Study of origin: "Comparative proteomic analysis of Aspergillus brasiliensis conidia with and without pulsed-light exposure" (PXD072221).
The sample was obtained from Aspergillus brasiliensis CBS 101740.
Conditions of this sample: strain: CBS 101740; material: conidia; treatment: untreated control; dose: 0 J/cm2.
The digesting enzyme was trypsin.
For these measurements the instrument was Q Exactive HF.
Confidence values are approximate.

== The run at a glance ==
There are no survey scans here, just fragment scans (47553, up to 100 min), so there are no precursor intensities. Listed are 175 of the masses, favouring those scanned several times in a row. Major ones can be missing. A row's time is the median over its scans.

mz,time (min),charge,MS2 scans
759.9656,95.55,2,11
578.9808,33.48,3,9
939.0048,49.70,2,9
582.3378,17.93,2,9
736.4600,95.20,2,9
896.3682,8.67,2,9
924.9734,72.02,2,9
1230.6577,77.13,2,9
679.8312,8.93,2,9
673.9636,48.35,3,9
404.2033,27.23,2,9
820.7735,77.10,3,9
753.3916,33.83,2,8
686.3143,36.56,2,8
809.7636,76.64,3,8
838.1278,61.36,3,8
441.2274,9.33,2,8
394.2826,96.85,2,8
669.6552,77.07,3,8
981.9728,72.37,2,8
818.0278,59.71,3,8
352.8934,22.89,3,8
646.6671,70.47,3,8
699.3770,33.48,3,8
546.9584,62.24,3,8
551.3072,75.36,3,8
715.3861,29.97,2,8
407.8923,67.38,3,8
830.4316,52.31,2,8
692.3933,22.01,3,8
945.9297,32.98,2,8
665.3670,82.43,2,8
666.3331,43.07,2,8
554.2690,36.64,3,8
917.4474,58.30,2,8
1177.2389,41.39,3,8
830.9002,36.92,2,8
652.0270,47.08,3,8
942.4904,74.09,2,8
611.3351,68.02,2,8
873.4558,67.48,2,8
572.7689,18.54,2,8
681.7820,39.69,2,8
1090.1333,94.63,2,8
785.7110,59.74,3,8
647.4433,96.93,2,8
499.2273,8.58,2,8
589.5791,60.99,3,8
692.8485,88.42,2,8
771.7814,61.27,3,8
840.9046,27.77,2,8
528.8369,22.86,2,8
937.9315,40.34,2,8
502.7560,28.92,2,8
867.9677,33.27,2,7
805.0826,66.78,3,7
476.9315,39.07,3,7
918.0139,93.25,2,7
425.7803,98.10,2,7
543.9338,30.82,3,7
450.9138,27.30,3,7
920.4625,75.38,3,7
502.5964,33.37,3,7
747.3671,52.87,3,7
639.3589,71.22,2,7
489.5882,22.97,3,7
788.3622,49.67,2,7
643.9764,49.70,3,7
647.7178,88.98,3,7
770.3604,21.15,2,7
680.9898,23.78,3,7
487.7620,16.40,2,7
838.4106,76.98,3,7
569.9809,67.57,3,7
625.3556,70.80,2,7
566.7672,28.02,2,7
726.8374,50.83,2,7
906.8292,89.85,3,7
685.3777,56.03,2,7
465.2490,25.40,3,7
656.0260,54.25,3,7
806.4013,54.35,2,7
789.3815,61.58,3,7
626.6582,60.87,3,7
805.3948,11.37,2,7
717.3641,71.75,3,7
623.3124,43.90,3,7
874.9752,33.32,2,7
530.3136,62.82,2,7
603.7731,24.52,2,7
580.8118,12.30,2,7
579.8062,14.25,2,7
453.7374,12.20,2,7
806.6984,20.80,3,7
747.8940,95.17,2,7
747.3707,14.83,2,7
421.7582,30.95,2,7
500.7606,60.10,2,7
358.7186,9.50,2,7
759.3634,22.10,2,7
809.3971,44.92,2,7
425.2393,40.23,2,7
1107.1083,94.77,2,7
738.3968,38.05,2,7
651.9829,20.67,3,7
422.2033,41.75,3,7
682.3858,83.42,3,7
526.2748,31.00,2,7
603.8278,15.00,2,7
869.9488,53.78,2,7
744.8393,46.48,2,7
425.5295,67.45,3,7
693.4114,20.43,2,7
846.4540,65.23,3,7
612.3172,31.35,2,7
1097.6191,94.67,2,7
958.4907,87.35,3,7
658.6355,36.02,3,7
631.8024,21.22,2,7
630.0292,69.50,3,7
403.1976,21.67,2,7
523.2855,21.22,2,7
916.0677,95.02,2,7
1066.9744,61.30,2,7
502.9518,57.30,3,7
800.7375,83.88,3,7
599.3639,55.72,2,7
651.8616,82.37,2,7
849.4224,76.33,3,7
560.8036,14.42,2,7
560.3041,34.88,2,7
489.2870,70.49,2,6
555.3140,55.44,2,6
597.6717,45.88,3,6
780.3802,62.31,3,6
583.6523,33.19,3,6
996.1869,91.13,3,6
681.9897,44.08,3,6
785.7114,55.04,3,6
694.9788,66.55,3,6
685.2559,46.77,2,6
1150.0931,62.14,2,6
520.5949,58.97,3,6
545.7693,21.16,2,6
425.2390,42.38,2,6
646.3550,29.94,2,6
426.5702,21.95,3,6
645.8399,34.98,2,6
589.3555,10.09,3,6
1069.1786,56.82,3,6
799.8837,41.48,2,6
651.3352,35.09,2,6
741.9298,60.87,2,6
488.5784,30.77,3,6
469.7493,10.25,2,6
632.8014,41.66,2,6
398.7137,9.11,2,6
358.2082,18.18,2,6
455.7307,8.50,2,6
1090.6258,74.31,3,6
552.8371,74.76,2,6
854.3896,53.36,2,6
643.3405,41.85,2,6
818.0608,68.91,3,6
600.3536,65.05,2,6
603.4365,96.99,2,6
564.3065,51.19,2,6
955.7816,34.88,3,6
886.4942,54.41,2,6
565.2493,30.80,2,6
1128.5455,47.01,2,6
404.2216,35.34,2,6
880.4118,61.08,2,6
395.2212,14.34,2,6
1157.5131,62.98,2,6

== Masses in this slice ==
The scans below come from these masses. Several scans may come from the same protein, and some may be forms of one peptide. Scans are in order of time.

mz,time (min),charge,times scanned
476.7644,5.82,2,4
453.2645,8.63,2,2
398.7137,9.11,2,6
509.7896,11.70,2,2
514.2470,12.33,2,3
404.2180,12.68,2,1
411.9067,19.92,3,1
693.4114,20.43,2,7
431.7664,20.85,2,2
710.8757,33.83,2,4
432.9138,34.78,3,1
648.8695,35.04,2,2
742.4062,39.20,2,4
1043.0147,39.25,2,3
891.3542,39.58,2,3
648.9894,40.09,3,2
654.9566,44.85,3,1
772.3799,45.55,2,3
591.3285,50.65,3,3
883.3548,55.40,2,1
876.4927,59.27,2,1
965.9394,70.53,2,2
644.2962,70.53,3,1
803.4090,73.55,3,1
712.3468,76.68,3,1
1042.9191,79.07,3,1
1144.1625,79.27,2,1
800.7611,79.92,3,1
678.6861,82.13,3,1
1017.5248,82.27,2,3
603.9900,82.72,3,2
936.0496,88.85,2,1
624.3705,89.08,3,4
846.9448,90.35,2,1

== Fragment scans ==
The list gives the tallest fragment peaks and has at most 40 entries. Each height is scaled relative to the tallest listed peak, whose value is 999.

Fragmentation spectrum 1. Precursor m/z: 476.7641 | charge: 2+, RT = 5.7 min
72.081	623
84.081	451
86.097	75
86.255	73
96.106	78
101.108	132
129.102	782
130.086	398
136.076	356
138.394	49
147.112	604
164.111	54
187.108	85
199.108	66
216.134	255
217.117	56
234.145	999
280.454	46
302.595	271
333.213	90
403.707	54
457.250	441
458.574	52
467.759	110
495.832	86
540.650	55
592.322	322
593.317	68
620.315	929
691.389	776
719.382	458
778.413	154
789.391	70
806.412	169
Assigned peaks:
* 147.11 = y1 +K
* 234.15 = y2 +S
* 333.21 = y3 +V
* 457.25 = b5
* 620.32 = b6 +Y
* 719.38 = b7 +V
* 806.41 = b8 +S
* 403.71 = b8^2
* 129.10 = y1-H2O
* 130.09 = y1-NH3
* 216.13 = y2-H2O
* 217.12 = y2-NH3
* 778.41 = y8-H2O
* 789.39 = b8-NH3
* 592.32 = a6
* 691.39 = a7
* 467.76 = p-H2O^2
* 187.11 = int SV
* 72.08 = imm V
* 84.08 = imm K-NH3
* 101.11 = imm K
* 136.08 = imm Y
First choice: RGSVGYVSK [confident, 99%]

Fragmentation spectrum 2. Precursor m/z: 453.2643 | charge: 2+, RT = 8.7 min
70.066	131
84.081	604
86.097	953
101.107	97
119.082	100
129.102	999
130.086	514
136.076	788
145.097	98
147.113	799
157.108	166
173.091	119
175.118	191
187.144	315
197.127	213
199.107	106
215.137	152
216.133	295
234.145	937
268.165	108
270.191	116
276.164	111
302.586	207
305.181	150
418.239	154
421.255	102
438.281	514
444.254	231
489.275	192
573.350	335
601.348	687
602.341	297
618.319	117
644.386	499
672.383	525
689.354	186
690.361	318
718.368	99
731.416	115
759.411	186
Assigned peaks:
* 147.11 = y1 +K
* 234.15 = y2 +S
* 305.18 = y3 +A
* 270.19 = b2 +RL
* 438.28 = b4 +PA
* 601.35 = b5 +Y
* 672.38 = b6 +A
* 759.41 = b7 +S
* 129.10 = y1-H2O
* 130.09 = y1-NH3
* 216.13 = y2-H2O
* 618.32 = y6-H2O
* 731.42 = y7-H2O
* 421.26 = b4-NH3
* 573.35 = a5
* 644.39 = a6
* 444.25 = p-H2O^2
* 70.07 = imm P
* 84.08 = imm K-NH3
* 86.10 = imm L/I
* 101.11 = imm K
* 136.08 = imm Y
First choice: RLPAYASK [confident, 99%]

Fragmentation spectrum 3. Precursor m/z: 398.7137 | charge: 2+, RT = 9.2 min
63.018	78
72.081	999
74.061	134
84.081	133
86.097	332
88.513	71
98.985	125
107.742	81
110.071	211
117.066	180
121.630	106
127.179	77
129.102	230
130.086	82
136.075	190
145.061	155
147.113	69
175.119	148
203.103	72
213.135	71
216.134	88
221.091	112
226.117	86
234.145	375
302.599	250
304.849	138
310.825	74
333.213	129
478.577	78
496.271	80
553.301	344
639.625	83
Relative to scan 1, this peptide measures about 156.10 Da lighter. Recurring here: that scan's y1, y2 and y3.
Assigned peaks:
* 147.11 = y1 +K
* 234.15 = y2 +S
* 333.21 = y3 +V
* 553.30 = y5 +GY
* 145.06 = b2 +GS
* 129.10 = y1-H2O
* 130.09 = y1-NH3
* 226.12 = b3-H2O
* 117.07 = a2
* 216.13 = a3
* 221.09 = int GY
* 72.08 = imm V
* 84.08 = imm K-NH3
* 136.08 = imm Y
First choice: GSVGYVSK [confident, 99%]

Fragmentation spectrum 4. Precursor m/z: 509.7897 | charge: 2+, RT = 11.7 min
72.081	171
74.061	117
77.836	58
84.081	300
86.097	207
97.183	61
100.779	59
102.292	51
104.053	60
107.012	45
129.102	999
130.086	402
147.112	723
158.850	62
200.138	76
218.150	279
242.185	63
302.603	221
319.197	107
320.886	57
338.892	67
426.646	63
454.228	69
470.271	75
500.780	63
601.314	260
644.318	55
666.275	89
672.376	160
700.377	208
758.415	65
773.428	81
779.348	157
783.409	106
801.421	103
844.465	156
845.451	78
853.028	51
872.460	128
Assigned peaks:
* 147.11 = y1 +K
* 218.15 = y2 +A
* 319.20 = y3 +T
* 470.27 = b4
* 601.31 = b5 +M
* 700.38 = b6 +V
* 801.42 = b7 +T
* 872.46 = b8 +A
* 129.10 = y1-H2O
* 130.09 = y1-NH3
* 200.14 = y2-H2O
* 773.43 = y7-H2O
* 783.41 = b7-H2O
* 844.47 = a8
* 500.78 = p-H2O^2
* 72.08 = imm V
* 74.06 = imm T
* 84.08 = imm K-NH3
* 86.10 = imm L/I
* 104.05 = imm M
First choice: AREIMVTAK [confident, 99%]

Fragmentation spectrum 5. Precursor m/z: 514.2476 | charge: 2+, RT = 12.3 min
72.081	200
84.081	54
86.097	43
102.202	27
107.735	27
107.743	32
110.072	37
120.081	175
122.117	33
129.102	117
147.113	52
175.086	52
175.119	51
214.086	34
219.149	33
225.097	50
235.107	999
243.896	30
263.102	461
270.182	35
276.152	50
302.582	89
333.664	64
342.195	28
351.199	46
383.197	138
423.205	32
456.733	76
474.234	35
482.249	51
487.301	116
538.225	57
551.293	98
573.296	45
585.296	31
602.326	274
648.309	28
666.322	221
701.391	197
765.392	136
Assigned peaks:
* 147.11 = y1 +K
* 551.29 = y4 +TM[Oxidation]R
* 276.15 = y4^2
* 666.32 = y5 +D
* 333.66 = y5^2
* 765.39 = y6 +V
* 383.20 = y6^2
* 456.73 = y7^2 +F
* 263.10 = b2 +DF
* 129.10 = y1-H2O
* 487.30 = y4-CH4SO
* 602.33 = y5-CH4SO
* 648.31 = y5-H2O
* 701.39 = y6-CH4SO
* 351.20 = y6-CH4SO^2
* 235.11 = a2
* 482.25 = p-CH4SO^2
* 72.08 = imm V
* 84.08 = imm K-NH3
* 120.08 = imm F
First choice: DFVDTM[Oxidation]RK [confident, 99%]

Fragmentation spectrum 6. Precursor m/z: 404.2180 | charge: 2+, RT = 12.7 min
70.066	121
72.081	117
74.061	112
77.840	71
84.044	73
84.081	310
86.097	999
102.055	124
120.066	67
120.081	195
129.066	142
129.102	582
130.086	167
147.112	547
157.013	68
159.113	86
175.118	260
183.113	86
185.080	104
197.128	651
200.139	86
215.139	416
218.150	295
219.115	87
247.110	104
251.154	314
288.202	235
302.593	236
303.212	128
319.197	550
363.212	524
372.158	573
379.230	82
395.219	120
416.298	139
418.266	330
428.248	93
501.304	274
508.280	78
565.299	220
Compared with scan 4, this peptide measures about 211.14 Da lighter. Recurring here: scan 4's y1, y2 and y3.
Assigned peaks:
* 147.11 = y1 +K
* 218.15 = y2 +A
* 319.20 = y3 +T
* 418.27 = y4 +V
* 565.30 = y5 +M[Oxidation]
* 129.10 = y1-H2O
* 130.09 = y1-NH3
* 200.14 = y2-H2O
* 501.30 = y5-CH4SO
* 372.16 = b3-H2O
* 102.06 = a1
* 215.14 = a2
* 219.12 = int M[Oxidation]V-CO
* 247.11 = int M[Oxidation]V
* 72.08 = imm V
* 74.06 = imm T
* 84.04 = imm E-H2O
* 84.08 = imm K-NH3
* 86.10 = imm L/I
First choice: EIM[Oxidation]VTAK [fairly confident, 95%]

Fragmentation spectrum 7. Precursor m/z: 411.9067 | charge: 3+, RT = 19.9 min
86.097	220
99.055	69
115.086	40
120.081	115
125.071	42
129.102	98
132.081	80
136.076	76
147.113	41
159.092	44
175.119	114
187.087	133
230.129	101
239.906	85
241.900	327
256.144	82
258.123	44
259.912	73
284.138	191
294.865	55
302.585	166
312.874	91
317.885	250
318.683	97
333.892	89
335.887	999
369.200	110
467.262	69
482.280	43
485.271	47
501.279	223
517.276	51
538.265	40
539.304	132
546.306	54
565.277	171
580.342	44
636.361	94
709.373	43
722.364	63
Assigned peaks:
* 175.12 = y1 +R
* 369.20 = y3 +GH
* 482.28 = y4 +I
* 539.30 = y5 +G
* 636.36 = y6 +P
* 318.68 = y6^2
* 485.27 = b4
* 467.26 = b4-H2O
* 580.34 = b5-H2O
* 86.10 = imm L/I
First choice: ENKLIPGIGHR [confident, 99%]

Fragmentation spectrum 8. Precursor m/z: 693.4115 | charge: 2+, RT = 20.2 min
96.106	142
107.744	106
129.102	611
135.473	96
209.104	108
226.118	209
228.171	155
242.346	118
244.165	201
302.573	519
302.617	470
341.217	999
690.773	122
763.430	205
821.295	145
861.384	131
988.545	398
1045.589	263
Assigned peaks:
* 244.17 = y2 +PK
* 341.22 = y3 +P
* 763.43 = y7
* 988.55 = y9 +PQ
* 1045.59 = b10
* 129.10 = y1-H2O
* 226.12 = int PQ
* 228.17 = int VK
First choice: GIVKPQPEPVPPK [fairly confident, 90%]

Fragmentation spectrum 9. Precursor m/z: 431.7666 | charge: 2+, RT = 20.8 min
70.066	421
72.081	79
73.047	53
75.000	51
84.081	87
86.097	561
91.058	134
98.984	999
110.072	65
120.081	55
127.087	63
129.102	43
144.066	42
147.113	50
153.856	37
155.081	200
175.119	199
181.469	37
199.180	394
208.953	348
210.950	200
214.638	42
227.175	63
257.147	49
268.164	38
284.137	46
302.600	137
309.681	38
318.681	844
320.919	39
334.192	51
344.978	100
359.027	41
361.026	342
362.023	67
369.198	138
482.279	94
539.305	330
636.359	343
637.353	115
Relative to scan 7, this peptide measures about 371.18 Da lighter. The peaks in common include that scan's y1, y3, y4, y5, y6 and y6^2.
Assigned peaks:
* 175.12 = y1 +R
* 369.20 = y3 +GH
* 482.28 = y4 +I
* 539.31 = y5 +G
* 636.36 = y6 +P
* 318.68 = y6^2
* 227.18 = b2 +LI
* 199.18 = a2
* 127.09 = int PG-CO
* 155.08 = int PG
* 268.16 = int IPG
* 70.07 = imm P
* 86.10 = imm L/I
* 110.07 = imm H
First choice: LIPGIGHR [confident, 99%]

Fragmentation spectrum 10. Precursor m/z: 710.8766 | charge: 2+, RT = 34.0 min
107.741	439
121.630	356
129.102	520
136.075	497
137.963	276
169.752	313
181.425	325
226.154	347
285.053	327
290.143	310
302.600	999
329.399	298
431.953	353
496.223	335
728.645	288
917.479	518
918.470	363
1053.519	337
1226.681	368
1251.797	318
Assigned peaks:
* 290.14 = y2 +DR
* 1053.52 = y9
* 226.15 = b2 +KP
First choice: KPAAFISTISDDR [fairly confident, 90%]

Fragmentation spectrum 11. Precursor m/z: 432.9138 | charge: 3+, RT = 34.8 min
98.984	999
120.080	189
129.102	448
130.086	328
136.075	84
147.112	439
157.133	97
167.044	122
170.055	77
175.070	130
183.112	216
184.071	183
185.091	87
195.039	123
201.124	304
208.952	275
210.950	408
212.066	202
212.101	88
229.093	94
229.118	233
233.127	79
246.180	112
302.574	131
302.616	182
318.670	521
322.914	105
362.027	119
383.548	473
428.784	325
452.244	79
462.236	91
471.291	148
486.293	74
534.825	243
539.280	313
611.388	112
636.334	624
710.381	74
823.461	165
Assigned peaks:
* 147.11 = y1 +K
* 246.18 = y2 +V
* 428.78 = y7^2
* 486.29 = y8^2 +D
* 534.83 = y9^2 +P
* 229.09 = b2 +NN
* 129.10 = y1-H2O
* 130.09 = y1-NH3
* 471.29 = y4-NH3
* 212.07 = b2-NH3
* 710.38 = int PDLRVE
First choice: NNPDLRVELVK [confident, 99%]

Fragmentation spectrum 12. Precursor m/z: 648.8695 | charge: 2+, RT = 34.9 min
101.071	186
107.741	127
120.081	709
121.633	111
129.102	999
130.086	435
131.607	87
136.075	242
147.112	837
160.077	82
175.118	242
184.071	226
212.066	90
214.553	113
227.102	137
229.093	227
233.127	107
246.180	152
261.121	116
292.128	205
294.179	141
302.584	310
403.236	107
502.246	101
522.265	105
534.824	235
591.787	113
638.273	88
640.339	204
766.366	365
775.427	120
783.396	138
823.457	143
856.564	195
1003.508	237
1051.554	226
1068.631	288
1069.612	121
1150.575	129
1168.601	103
The same neutral mass as scan 11, at another charge and at about the same time. Shared peaks include scan 11's b2, y1, y2 and y9^2.
Assigned peaks:
* 147.11 = y1 +K
* 246.18 = y2 +V
* 856.56 = y7
* 1068.63 = y9 +PD
* 534.82 = y9^2
* 229.09 = b2 +NN
* 1051.55 = b9
* 129.10 = y1-H2O
* 130.09 = y1-NH3
* 212.07 = b2-NH3
First choice: NNPDLRVELVK [fairly confident, 90%]

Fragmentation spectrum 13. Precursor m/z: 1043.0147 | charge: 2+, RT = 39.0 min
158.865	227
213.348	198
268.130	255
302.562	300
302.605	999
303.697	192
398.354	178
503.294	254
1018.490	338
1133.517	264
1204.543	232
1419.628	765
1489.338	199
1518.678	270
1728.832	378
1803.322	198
Assigned peaks:
* 503.29 = y4
* 1018.49 = y10
* 1133.52 = y11 +N[Deamidated]
* 1204.54 = y12 +A
* 1419.63 = y14 +NT
* 1518.68 = y15 +V
* 1728.83 = y17 +PL
* 268.13 = b3-H2O
First choice: PTSAPLVNTAN[Deamidated]GASANDNITR [fairly confident, 90%]

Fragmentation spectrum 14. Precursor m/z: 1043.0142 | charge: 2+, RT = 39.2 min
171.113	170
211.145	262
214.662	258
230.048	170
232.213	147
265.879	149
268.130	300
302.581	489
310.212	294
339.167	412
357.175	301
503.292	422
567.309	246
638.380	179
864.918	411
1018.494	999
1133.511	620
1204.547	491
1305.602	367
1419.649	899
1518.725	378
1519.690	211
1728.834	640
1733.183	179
Same precursor as scan 13 and at about the same time. Shared peaks include scan 13's y4, y10, y11, y12, y14 and y17.
Assigned peaks:
* 503.29 = y4
* 1018.49 = y10
* 1133.51 = y11 +N[Deamidated]
* 1204.55 = y12 +A
* 1305.60 = y13 +T
* 1419.65 = y14 +N
* 1518.73 = y15 +V
* 1728.83 = y17 +PL
* 864.92 = y17^2
* 357.18 = b4
* 567.31 = b6 +PL
* 268.13 = b3-H2O
* 339.17 = b4-H2O
* 171.11 = a2
* 211.15 = int PL
* 310.21 = int PLV
First choice: PTSAPLVNTAN[Deamidated]GASANDNITR [fairly confident, 90%]

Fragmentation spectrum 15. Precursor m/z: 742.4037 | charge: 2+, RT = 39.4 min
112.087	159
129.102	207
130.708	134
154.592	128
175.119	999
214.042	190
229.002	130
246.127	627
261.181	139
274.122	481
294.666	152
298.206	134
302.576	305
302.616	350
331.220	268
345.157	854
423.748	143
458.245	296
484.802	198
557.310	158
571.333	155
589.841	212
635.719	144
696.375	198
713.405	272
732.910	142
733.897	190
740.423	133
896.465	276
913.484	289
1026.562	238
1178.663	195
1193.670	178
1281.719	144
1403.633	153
Assigned peaks:
* 175.12 = y1 +R
* 331.22 = y2 +R
* 557.31 = y4 +PE
* 713.41 = y6 +GV
* 913.48 = y8 +AE
* 1026.56 = y9 +I
* 274.12 = b2 +C[Carbamidomethyl]I
* 345.16 = b3 +A
* 458.25 = b4 +I
* 571.33 = b5 +I
* 696.38 = y6-NH3
* 896.47 = y8-NH3
* 1193.67 = y11-NH3
* 246.13 = a2
* 733.90 = p-NH3^2
* 112.09 = imm R-NH3
First choice: C[Carbamidomethyl]IAIIAEGVPERR [confident, 99%]

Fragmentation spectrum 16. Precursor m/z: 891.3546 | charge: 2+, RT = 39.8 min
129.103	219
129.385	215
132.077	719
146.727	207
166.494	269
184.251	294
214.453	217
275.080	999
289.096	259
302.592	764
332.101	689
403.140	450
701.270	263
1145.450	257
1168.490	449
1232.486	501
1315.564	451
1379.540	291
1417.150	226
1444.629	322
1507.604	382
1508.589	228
Assigned peaks:
* 701.27 = y5
* 1145.45 = y9
* 1232.49 = y10 +S
* 1379.54 = y11 +F
* 1507.60 = y13 +GA
* 275.08 = b2 +NC[Carbamidomethyl]
* 332.10 = b3 +G
* 403.14 = b4 +A
* 1168.49 = y10-CH4SO
First choice: NC[Carbamidomethyl]GAFSSEEVEDYM[Oxidation]K [fairly confident, 90%]

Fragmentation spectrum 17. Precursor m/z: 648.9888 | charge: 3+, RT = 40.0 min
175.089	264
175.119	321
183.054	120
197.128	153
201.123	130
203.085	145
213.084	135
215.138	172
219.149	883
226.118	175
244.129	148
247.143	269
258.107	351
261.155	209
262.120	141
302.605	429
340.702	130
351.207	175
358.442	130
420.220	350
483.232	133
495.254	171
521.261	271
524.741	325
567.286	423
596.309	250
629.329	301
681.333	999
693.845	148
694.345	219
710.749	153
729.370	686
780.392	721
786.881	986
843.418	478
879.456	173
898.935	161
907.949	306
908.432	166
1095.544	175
Assigned peaks:
* 175.12 = y1 +R
* 420.22 = y4 +ASS
* 567.29 = y5 +F
* 681.33 = y6 +N
* 780.39 = y7 +V
* 879.46 = y8 +V
* 1095.54 = y10 +DT
* 203.09 = b2 +AM
* 483.23 = b9^2
* 521.26 = b5-H2O
* 524.74 = b10-H2O^2
* 175.09 = a2
First choice: AMAKHPDVDTVVNFASSR [confident, 99%]

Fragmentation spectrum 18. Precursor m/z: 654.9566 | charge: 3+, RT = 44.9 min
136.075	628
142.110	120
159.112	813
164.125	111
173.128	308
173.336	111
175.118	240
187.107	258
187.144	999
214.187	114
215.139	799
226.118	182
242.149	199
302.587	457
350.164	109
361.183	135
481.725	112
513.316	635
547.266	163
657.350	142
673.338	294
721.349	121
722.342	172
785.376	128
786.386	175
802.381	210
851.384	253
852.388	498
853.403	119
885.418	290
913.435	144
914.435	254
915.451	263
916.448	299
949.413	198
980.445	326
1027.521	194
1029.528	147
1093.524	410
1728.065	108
Assigned peaks:
* 175.12 = y1 +R
* 513.32 = y4 +PQI
* 673.34 = y5 +C[Carbamidomethyl]
* 802.38 = y6 +E
* 949.41 = y7 +M[Oxidation]
* 187.11 = b2 +SV
* 350.16 = b3 +Y
* 885.42 = y7-CH4SO
* 159.11 = a2
* 136.08 = imm Y
First choice: SVYSSTM[Oxidation]ELM[Oxidation]EC[Carbamidomethyl]PQIR [fairly confident, 90%]

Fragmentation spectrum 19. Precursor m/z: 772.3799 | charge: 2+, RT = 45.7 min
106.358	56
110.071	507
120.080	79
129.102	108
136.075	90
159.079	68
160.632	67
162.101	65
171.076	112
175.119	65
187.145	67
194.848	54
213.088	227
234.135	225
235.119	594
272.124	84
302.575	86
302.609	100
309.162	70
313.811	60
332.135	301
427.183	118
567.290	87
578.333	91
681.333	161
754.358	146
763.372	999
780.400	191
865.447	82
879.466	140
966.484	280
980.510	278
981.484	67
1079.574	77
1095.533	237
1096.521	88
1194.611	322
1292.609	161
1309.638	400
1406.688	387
Against scan 17, this peptide measures about 401.20 Da lighter. Shared peaks include that scan's y1, y5, y6, y7, y8 and y10.
Assigned peaks:
* 175.12 = y1 +R
* 567.29 = y5
* 681.33 = y6 +N
* 780.40 = y7 +V
* 879.47 = y8 +V
* 980.51 = y9 +T
* 1095.53 = y10 +D
* 1194.61 = y11 +V
* 1309.64 = y12 +D
* 1406.69 = y13 +P
* 235.12 = b2 +HP
* 1292.61 = y12-NH3
* 332.14 = b3-H2O
* 763.37 = p-H2O^2
* 213.09 = int PD
* 427.18 = int PDVD
* 110.07 = imm H
* 120.08 = imm F
First choice: HPDVDTVVNFASSR [confident, 99%]

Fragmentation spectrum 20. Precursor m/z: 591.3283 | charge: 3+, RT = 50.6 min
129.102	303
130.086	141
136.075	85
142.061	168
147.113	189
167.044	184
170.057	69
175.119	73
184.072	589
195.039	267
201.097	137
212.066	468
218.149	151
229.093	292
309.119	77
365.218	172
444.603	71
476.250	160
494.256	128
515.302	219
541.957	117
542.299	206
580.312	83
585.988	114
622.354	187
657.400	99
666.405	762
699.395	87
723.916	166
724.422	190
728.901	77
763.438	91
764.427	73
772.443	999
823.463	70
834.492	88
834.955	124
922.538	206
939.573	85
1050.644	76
Compared with scan 12, this peptide measures about 475.24 Da heavier. The peaks in common include scan 12's b2 and y1. Shifted by that mass, divided by the ion's charge: that scan's y9^2 to 772.44 (y13^2 here).
Assigned peaks:
* 147.11 = y1 +K
* 218.15 = y2 +A
* 365.22 = y3 +F
* 494.26 = y4 +E
* 622.35 = y5 +K
* 666.41 = y11^2
* 723.92 = y12^2 +D
* 772.44 = y13^2 +P
* 229.09 = b2 +NN
* 129.10 = y1-H2O
* 130.09 = y1-NH3
* 476.25 = y4-H2O
* 657.40 = y11-H2O^2
* 763.44 = y13-H2O^2
* 212.07 = b2-NH3
* 309.12 = b3-NH3
* 201.10 = a2
* 724.42 = y12^2 isotope
First choice: NNPDLRVELVKEFAK [confident, 99%]

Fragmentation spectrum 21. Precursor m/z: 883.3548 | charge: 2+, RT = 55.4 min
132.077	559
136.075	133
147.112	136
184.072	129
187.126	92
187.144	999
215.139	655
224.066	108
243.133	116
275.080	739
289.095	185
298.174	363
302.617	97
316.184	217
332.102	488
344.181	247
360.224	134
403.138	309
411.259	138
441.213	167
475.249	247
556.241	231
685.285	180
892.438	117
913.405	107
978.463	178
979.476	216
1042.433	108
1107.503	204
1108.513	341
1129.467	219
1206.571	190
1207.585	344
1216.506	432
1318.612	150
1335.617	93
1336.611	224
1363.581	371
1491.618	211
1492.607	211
Relative to scan 16, the neutral mass is about 16.00 Da lighter. Shared peaks include scan 16's b2, b3 and b4. Shifted by that mass: that scan's y5 to 685.29, y9 to 1129.47, y10 to 1216.51, y13 to 1491.62.
Assigned peaks:
* 147.11 = y1 +K
* 441.21 = y3 +YM
* 556.24 = y4 +D
* 685.29 = y5 +E
* 913.41 = y7 +EV
* 1042.43 = y8 +E
* 1129.47 = y9 +S
* 1216.51 = y10 +S
* 1363.58 = y11 +F
* 1491.62 = y13 +GA
* 275.08 = b2 +NC[Carbamidomethyl]
* 332.10 = b3 +G
* 403.14 = b4 +A
* 289.10 = int C[Carbamidomethyl]GA
* 136.08 = imm Y
First choice: NC[Carbamidomethyl]GAFSSEEVEDYMK [confident, 99%]

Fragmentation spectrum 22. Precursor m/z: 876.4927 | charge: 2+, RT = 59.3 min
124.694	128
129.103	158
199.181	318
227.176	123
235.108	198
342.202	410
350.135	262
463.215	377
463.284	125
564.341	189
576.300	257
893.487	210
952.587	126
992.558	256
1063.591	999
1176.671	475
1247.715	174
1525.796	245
Assigned peaks:
* 463.28 = y4
* 564.34 = y5 +T
* 893.49 = y8 +ETV
* 992.56 = y9 +V
* 1063.59 = y10 +A
* 1176.67 = y11 +I
* 1247.72 = y12 +A
* 1525.80 = y14 +DY
* 227.18 = b2 +LL
* 342.20 = b3 +D
* 576.30 = b5 +YA
* 129.10 = y1-H2O
* 199.18 = a2
* 235.11 = int YA
* 350.14 = int DYA
* 463.22 = int LDYA
First choice: LLDYAIAVETVTTSKK [confident, 99%]

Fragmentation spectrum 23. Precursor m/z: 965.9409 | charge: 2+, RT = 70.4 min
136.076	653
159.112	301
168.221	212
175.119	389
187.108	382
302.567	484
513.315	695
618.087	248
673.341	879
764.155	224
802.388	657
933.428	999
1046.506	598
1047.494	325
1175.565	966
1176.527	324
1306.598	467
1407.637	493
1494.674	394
Against scan 18, this peptide measures about 31.98 Da lighter. Recurring here: that scan's b2, y1, y4, y5 and y6.
Assigned peaks:
* 175.12 = y1 +R
* 513.32 = y4 +PQI
* 673.34 = y5 +C[Carbamidomethyl]
* 802.39 = y6 +E
* 933.43 = y7 +M
* 1046.51 = y8 +L
* 1175.57 = y9 +E
* 1306.60 = y10 +M
* 1407.64 = y11 +T
* 1494.67 = y12 +S
* 187.11 = b2 +SV
* 159.11 = a2
* 136.08 = imm Y
First choice: SVYSSTMELMEC[Carbamidomethyl]PQIR [confident, 99%]

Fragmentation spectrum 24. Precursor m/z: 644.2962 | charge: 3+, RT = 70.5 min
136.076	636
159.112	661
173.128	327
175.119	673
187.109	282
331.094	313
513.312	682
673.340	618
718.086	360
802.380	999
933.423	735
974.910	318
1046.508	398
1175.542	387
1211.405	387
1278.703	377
The same neutral mass as scan 23, in a different charge state and at about the same time. The peaks in common include that scan's b2, y1, y4, y5, y6, y7, y8 and y9.
Assigned peaks:
* 175.12 = y1 +R
* 513.31 = y4 +PQI
* 673.34 = y5 +C[Carbamidomethyl]
* 802.38 = y6 +E
* 933.42 = y7 +M
* 1046.51 = y8 +L
* 1175.54 = y9 +E
* 187.11 = b2 +SV
* 159.11 = a2
* 136.08 = imm Y
First choice: SVYSSTMELMEC[Carbamidomethyl]PQIR [confident, 99%]

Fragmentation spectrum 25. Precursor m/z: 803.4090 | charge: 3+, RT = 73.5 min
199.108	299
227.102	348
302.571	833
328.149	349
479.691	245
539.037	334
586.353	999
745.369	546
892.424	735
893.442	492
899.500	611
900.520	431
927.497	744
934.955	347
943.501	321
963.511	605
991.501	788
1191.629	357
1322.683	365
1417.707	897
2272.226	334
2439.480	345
Assigned peaks:
* 586.35 = y5
* 943.50 = y8 +EDL
* 1191.63 = y10 +TF
* 1417.71 = y12 +PE
* 745.37 = b7
* 892.42 = b8 +F
* 991.50 = b9 +V
* 927.50 = b9-CH4SO
* 199.11 = int PE-CO
* 227.10 = int PE
* 328.15 = int PET
First choice: AM[Oxidation]REAGIFVPETFEDLPQTLK [fairly confident, 90%]

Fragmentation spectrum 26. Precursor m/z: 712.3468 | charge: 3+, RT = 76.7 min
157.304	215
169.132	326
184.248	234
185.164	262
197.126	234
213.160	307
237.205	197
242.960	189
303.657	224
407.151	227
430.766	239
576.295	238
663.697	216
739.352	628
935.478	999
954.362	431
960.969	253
Assigned peaks:
* 576.30 = y5
* 739.35 = y6 +Y
* 935.48 = y8 +PV
* 954.36 = b8-H2O
* 169.13 = int PV-CO
* 197.13 = int PV
First choice: M[Oxidation]YWGTSETLLPVYQDVSK at M+2 [tentative, 45%]; or MYW[Oxidation]GTSETLLPVYQDVSK at M+2 [doubtful, 10%]; or other [tentative, 45%]
Too few site-determining ions to place the modification firmly.

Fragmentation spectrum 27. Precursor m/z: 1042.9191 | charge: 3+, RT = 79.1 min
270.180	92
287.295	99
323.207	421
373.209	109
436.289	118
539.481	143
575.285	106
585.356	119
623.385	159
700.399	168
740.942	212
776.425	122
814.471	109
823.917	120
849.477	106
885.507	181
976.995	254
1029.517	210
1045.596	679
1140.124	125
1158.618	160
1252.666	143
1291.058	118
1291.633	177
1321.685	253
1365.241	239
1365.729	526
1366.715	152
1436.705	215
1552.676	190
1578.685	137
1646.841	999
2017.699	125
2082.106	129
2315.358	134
Assigned peaks:
* 814.47 = y7
* 885.51 = y8 +A
* 1158.62 = y10 +SW
* 1321.69 = y11 +Y
* 1436.71 = y12 +D
* 1646.84 = y14 +PI
* 823.92 = y14^2
* 2082.11 = y18
* 1252.67 = y22^2
* 1365.24 = y24^2 +PQ
* 270.18 = b3 +GIV
* 623.39 = b6 +KPQ
* 849.48 = b8 +PE
* 1045.60 = b10 +PV
* 740.94 = b14^2
* 323.21 = int PPK
* 436.29 = int PPKI
First choice: GIVKPQPEPVPPKIPIDYSWAQELGLVR [fairly confident, 90%]

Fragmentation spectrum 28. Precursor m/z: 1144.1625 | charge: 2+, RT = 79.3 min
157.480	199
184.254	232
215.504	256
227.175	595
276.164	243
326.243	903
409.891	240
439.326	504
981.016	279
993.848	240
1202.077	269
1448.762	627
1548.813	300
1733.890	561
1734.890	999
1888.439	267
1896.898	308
Assigned peaks:
* 1448.76 = y13
* 1733.89 = y16 +GEV
* 227.18 = b2 +IL
* 326.24 = b3 +V
* 439.33 = b4 +L
* 1734.89 = y16 isotope
First choice: ILVLLGEVGGVEEYRVIEAVK at M+2 [fairly confident, 90%]

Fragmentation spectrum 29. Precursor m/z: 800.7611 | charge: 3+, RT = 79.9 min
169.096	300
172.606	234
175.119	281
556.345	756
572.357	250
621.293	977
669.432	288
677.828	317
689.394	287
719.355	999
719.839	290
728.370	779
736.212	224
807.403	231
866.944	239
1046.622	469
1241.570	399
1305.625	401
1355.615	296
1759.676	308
Assigned peaks:
* 556.35 = y5
* 669.43 = y6 +L
* 1046.62 = y9 +TYL
* 728.37 = b6
* 1241.57 = b10
* 621.29 = b10^2
* 677.83 = b11^2 +I
* 719.36 = b12-H2O^2
* 719.84 = b12-NH3^2
* 169.10 = int PA
First choice: TGLYRHPWDDITYLLPALQK [fairly confident, 90%]

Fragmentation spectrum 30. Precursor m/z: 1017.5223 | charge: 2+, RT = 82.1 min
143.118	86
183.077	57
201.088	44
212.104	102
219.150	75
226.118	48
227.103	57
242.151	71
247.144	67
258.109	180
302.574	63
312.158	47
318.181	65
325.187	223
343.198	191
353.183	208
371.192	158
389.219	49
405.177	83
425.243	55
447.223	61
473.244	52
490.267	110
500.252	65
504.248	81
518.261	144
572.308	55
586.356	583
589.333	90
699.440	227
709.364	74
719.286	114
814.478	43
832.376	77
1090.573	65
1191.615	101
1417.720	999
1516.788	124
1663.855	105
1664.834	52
Compared with scan 25, this peptide measures about 374.18 Da lighter. The peaks in common include scan 25's y5, y10 and y12. Moved by the same mass: scan 25's b7 to 371.19 (b4 here), b8 to 518.26 (b5 here).
Assigned peaks:
* 586.36 = y5
* 699.44 = y6 +L
* 1090.57 = y9 +FED
* 1191.62 = y10 +T
* 1417.72 = y12 +PE
* 709.36 = y12^2
* 1516.79 = y13 +V
* 1663.86 = y14 +F
* 201.09 = b2 +EA
* 258.11 = b3 +G
* 371.19 = b4 +I
* 518.26 = b5 +F
* 183.08 = b2-H2O
* 353.18 = b4-H2O
* 500.25 = b5-H2O
* 343.20 = a4
* 490.27 = a5
* 219.15 = int FV-CO
* 226.12 = int PQ
* 227.10 = int PE
* 242.15 = int AGI
* 247.14 = int FV
* 318.18 = int GIF
* 389.22 = int AGIF
* 719.29 = int PETFED
First choice: EAGIFVPETFEDLPQTLK [confident, 99%]

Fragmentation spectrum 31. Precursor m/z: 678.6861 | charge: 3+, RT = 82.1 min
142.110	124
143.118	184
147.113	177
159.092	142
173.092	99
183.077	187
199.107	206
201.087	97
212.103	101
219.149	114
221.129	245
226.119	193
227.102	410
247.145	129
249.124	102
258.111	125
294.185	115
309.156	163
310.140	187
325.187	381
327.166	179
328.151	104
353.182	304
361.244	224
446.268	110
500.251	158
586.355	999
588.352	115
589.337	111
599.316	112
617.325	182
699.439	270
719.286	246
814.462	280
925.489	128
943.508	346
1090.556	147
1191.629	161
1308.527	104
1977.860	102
The same neutral mass as scan 30, in a different charge state and at about the same time. Recurring here: scan 30's b2, b3, y5, y6 and y10.
Assigned peaks:
* 147.11 = y1 +K
* 361.24 = y3 +TL
* 586.36 = y5 +PQ
* 699.44 = y6 +L
* 814.46 = y7 +D
* 943.51 = y8 +E
* 1191.63 = y10 +TF
* 201.09 = b2 +EA
* 258.11 = b3 +G
* 617.33 = b6 +IFV
* 925.49 = y8-H2O
* 183.08 = b2-H2O
* 353.18 = b4-H2O
* 500.25 = b5-H2O
* 599.32 = b6-H2O
* 173.09 = a2
* 589.34 = a6
* 199.11 = int PE-CO
* 219.15 = int FV-CO
* 221.13 = int TF-CO
* 226.12 = int PQ
* 227.10 = int PE
* 247.15 = int FV
* 249.12 = int TF
* 309.16 = int PQT-H2O
* 310.14 = int PET-H2O
* 327.17 = int PQT
* 328.15 = int PET
* 719.29 = int PETFED
First choice: EAGIFVPETFEDLPQTLK [confident, 99%]

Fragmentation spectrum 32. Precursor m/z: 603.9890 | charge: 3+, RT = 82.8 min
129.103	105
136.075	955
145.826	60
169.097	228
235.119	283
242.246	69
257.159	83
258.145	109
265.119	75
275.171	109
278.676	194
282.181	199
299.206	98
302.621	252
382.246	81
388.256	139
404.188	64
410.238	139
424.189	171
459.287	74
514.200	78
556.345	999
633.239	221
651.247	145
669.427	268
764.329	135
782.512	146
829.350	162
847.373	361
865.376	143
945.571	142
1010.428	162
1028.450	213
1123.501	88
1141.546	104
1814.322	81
Compared with scan 29, the neutral mass is about 590.32 Da lighter. Recurring here: scan 29's y5 and y6. Moved by the same mass: that scan's b10 to 651.25 (b5 here).
Assigned peaks:
* 275.17 = y2 +QK
* 388.26 = y3 +L
* 459.29 = y4 +A
* 556.35 = y5 +P
* 278.68 = y5^2
* 669.43 = y6 +L
* 782.51 = y7 +L
* 945.57 = y8 +Y
* 235.12 = b2 +HP
* 651.25 = b5 +WDD
* 764.33 = b6 +I
* 865.38 = b7 +T
* 1028.45 = b8 +Y
* 1141.55 = b9 +L
* 129.10 = y1-H2O
* 257.16 = y2-H2O
* 258.15 = y2-NH3
* 633.24 = b5-H2O
* 847.37 = b7-H2O
* 424.19 = b7-H2O^2
* 1010.43 = b8-H2O
* 1123.50 = b9-H2O
* 169.10 = int PA
* 265.12 = int TY
* 282.18 = int LPA
* 410.24 = int PALQ
* 136.08 = imm Y
First choice: HPWDDITYLLPALQK [confident, 99%]

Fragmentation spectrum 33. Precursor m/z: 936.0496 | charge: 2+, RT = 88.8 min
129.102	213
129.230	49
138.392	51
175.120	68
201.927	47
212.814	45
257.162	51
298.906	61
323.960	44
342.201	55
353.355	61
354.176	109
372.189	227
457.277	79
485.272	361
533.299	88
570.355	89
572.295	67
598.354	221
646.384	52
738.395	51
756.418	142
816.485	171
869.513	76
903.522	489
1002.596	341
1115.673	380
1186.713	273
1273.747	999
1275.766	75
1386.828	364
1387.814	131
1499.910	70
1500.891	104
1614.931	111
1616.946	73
Assigned peaks:
* 175.12 = y1 +R
* 533.30 = y5
* 646.38 = y6 +L
* 816.49 = y8 +GL
* 903.52 = y9 +S
* 1002.60 = y10 +V
* 1115.67 = y11 +L
* 1186.71 = y12 +A
* 1273.75 = y13 +S
* 1386.83 = y14 +I
* 1499.91 = y15 +L
* 1614.93 = y16 +D
* 257.16 = b3 +AGK
* 372.19 = b4 +D
* 485.27 = b5 +L
* 598.35 = b6 +I
* 756.42 = b8 +SA
* 869.51 = b9 +L
* 354.18 = b4-H2O
* 457.28 = a5
* 570.36 = a6
* 342.20 = int DLI
First choice: AGKDLISALVSGLLTIGSR [confident, 99%]

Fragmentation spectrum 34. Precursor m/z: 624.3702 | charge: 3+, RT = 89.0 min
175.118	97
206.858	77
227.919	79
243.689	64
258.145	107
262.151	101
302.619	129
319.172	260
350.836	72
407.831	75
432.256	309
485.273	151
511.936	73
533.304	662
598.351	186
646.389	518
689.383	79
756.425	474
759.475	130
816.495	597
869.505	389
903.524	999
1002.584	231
Same neutral mass as scan 33, at another charge and at about the same time. Recurring here: that scan's b8, b9, y1, y5, y6, y8, y9 and y10.
Assigned peaks:
* 175.12 = y1 +R
* 262.15 = y2 +S
* 319.17 = y3 +G
* 432.26 = y4 +I
* 533.30 = y5 +T
* 646.39 = y6 +L
* 759.48 = y7 +L
* 816.50 = y8 +G
* 903.52 = y9 +S
* 1002.58 = y10 +V
* 485.27 = b5
* 598.35 = b6 +I
* 756.43 = b8 +SA
* 869.51 = b9 +L
* 258.15 = int SGL
First choice: AGKDLISALVSGLLTIGSR [confident, 99%]

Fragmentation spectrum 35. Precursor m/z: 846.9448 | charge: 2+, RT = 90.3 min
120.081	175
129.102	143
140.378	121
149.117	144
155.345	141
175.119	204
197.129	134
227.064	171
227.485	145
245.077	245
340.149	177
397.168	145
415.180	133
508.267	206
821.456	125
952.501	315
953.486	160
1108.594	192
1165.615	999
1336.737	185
Assigned peaks:
* 175.12 = y1 +R
* 508.27 = y3 +WF
* 821.46 = y6 +SLL
* 952.50 = y7 +M
* 1108.59 = y9 +GV
* 1165.62 = y10 +G
* 245.08 = b2 +ED
* 415.18 = b4 +IG
* 227.06 = b2-H2O
* 340.15 = b3-H2O
* 397.17 = b4-H2O
* 120.08 = imm F
First choice: EDIGIGGVMSLLWFR [confident, 99%]

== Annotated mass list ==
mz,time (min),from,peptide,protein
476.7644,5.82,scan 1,RGSVGYVSK,ATP citrate synthase (A0A1L9V0Q9)
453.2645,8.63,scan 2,RLPAYASK,ATP citrate synthase (A0A1L9V0Q9)
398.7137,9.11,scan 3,GSVGYVSK,ATP citrate synthase (A0A1L9V0Q9)
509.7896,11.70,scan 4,AREIMVTAK,ATP citrate synthase (A0A1L9V0Q9)
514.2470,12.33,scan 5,DFVDTM[Oxidation]RK,ATP citrate synthase (A0A1L9V0Q9)
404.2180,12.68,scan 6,EIM[Oxidation]VTAK,ATP citrate synthase (A0A1L9V0Q9)
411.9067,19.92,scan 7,ENKLIPGIGHR,ATP citrate synthase (A0A1L9V0Q9)
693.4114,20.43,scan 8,GIVKPQPEPVPPK,ATP citrate synthase (A0A1L9V0Q9)
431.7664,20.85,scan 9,LIPGIGHR,ATP citrate synthase (A0A1L9V0Q9)
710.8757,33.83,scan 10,KPAAFISTISDDR,ATP citrate synthase (A0A1L9V0Q9)
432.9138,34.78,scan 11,NNPDLRVELVK,ATP citrate synthase (A0A1L9V0Q9)
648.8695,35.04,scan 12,NNPDLRVELVK,ATP citrate synthase (A0A1L9V0Q9)
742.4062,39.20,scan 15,C[Carbamidomethyl]IAIIAEGVPERR,ATP citrate synthase (A0A1L9V0Q9)
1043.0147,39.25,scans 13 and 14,PTSAPLVNTAN[Deamidated]GASANDNITR,ATP citrate synthase (A0A1L9V0Q9)
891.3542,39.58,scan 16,NC[Carbamidomethyl]GAFSSEEVEDYM[Oxidation]K,ATP citrate synthase (A0A1L9V0Q9)
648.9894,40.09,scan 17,AMAKHPDVDTVVNFASSR,ATP citrate synthase (A0A1L9V0Q9)
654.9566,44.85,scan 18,SVYSSTM[Oxidation]ELM[Oxidation]EC[Carbamidomethyl]PQIR,ATP citrate synthase (A0A1L9V0Q9)
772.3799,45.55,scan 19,HPDVDTVVNFASSR,ATP citrate synthase (A0A1L9V0Q9)
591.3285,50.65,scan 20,NNPDLRVELVKEFAK,ATP citrate synthase (A0A1L9V0Q9)
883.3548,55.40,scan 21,NC[Carbamidomethyl]GAFSSEEVEDYMK,ATP citrate synthase (A0A1L9V0Q9)
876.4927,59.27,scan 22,LLDYAIAVETVTTSKK,ATP citrate synthase (A0A1L9V0Q9)
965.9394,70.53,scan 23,SVYSSTMELMEC[Carbamidomethyl]PQIR,ATP citrate synthase (A0A1L9V0Q9)
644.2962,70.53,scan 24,SVYSSTMELMEC[Carbamidomethyl]PQIR,ATP citrate synthase (A0A1L9V0Q9)
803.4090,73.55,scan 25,AM[Oxidation]REAGIFVPETFEDLPQTLK,ATP citrate synthase (A0A1L9V0Q9)
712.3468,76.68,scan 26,M[Oxidation]YWGTSETLLPVYQDVSK at M+2 (only a guess),"ATP citrate synthase (A0A1L9V0Q9), if the peptide is right"
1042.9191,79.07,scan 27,GIVKPQPEPVPPKIPIDYSWAQELGLVR,ATP citrate synthase (A0A1L9V0Q9)
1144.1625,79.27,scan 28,ILVLLGEVGGVEEYRVIEAVK at M+2,ATP citrate synthase (A0A1L9V0Q9)
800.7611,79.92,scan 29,TGLYRHPWDDITYLLPALQK,ATP citrate synthase (A0A1L9V0Q9)
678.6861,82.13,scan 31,EAGIFVPETFEDLPQTLK,ATP citrate synthase (A0A1L9V0Q9)
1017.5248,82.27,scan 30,EAGIFVPETFEDLPQTLK,ATP citrate synthase (A0A1L9V0Q9)
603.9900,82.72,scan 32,HPWDDITYLLPALQK,ATP citrate synthase (A0A1L9V0Q9)
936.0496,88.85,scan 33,AGKDLISALVSGLLTIGSR,ATP citrate synthase (A0A1L9V0Q9)
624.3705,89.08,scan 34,AGKDLISALVSGLLTIGSR,ATP citrate synthase (A0A1L9V0Q9)
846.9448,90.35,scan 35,EDIGIGGVMSLLWFR,ATP citrate synthase (A0A1L9V0Q9)

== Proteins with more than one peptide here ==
- Scans 1, 2, 3, 4, 5, 6, 7, 8, 9, 10, 11, 12, 13, 14, 15, 16, 17, 18, 19, 20, 21, 22, 23, 24, 25, 27, 28, 29, 30, 31, 32, 33, 34 and 35: 27 peptides of ATP citrate synthase (ASPBRDRAFT_113236, A0A1L9V0Q9). These scans cover residues 2-22, 104-159, 199-207, 257-277, 323-343, 353-393, 410-424, 426-433, 461-479, 503-521, 526-540, 548-563, 584-598 and 626-645 of its 656 residues. Scan 26 may belong here too.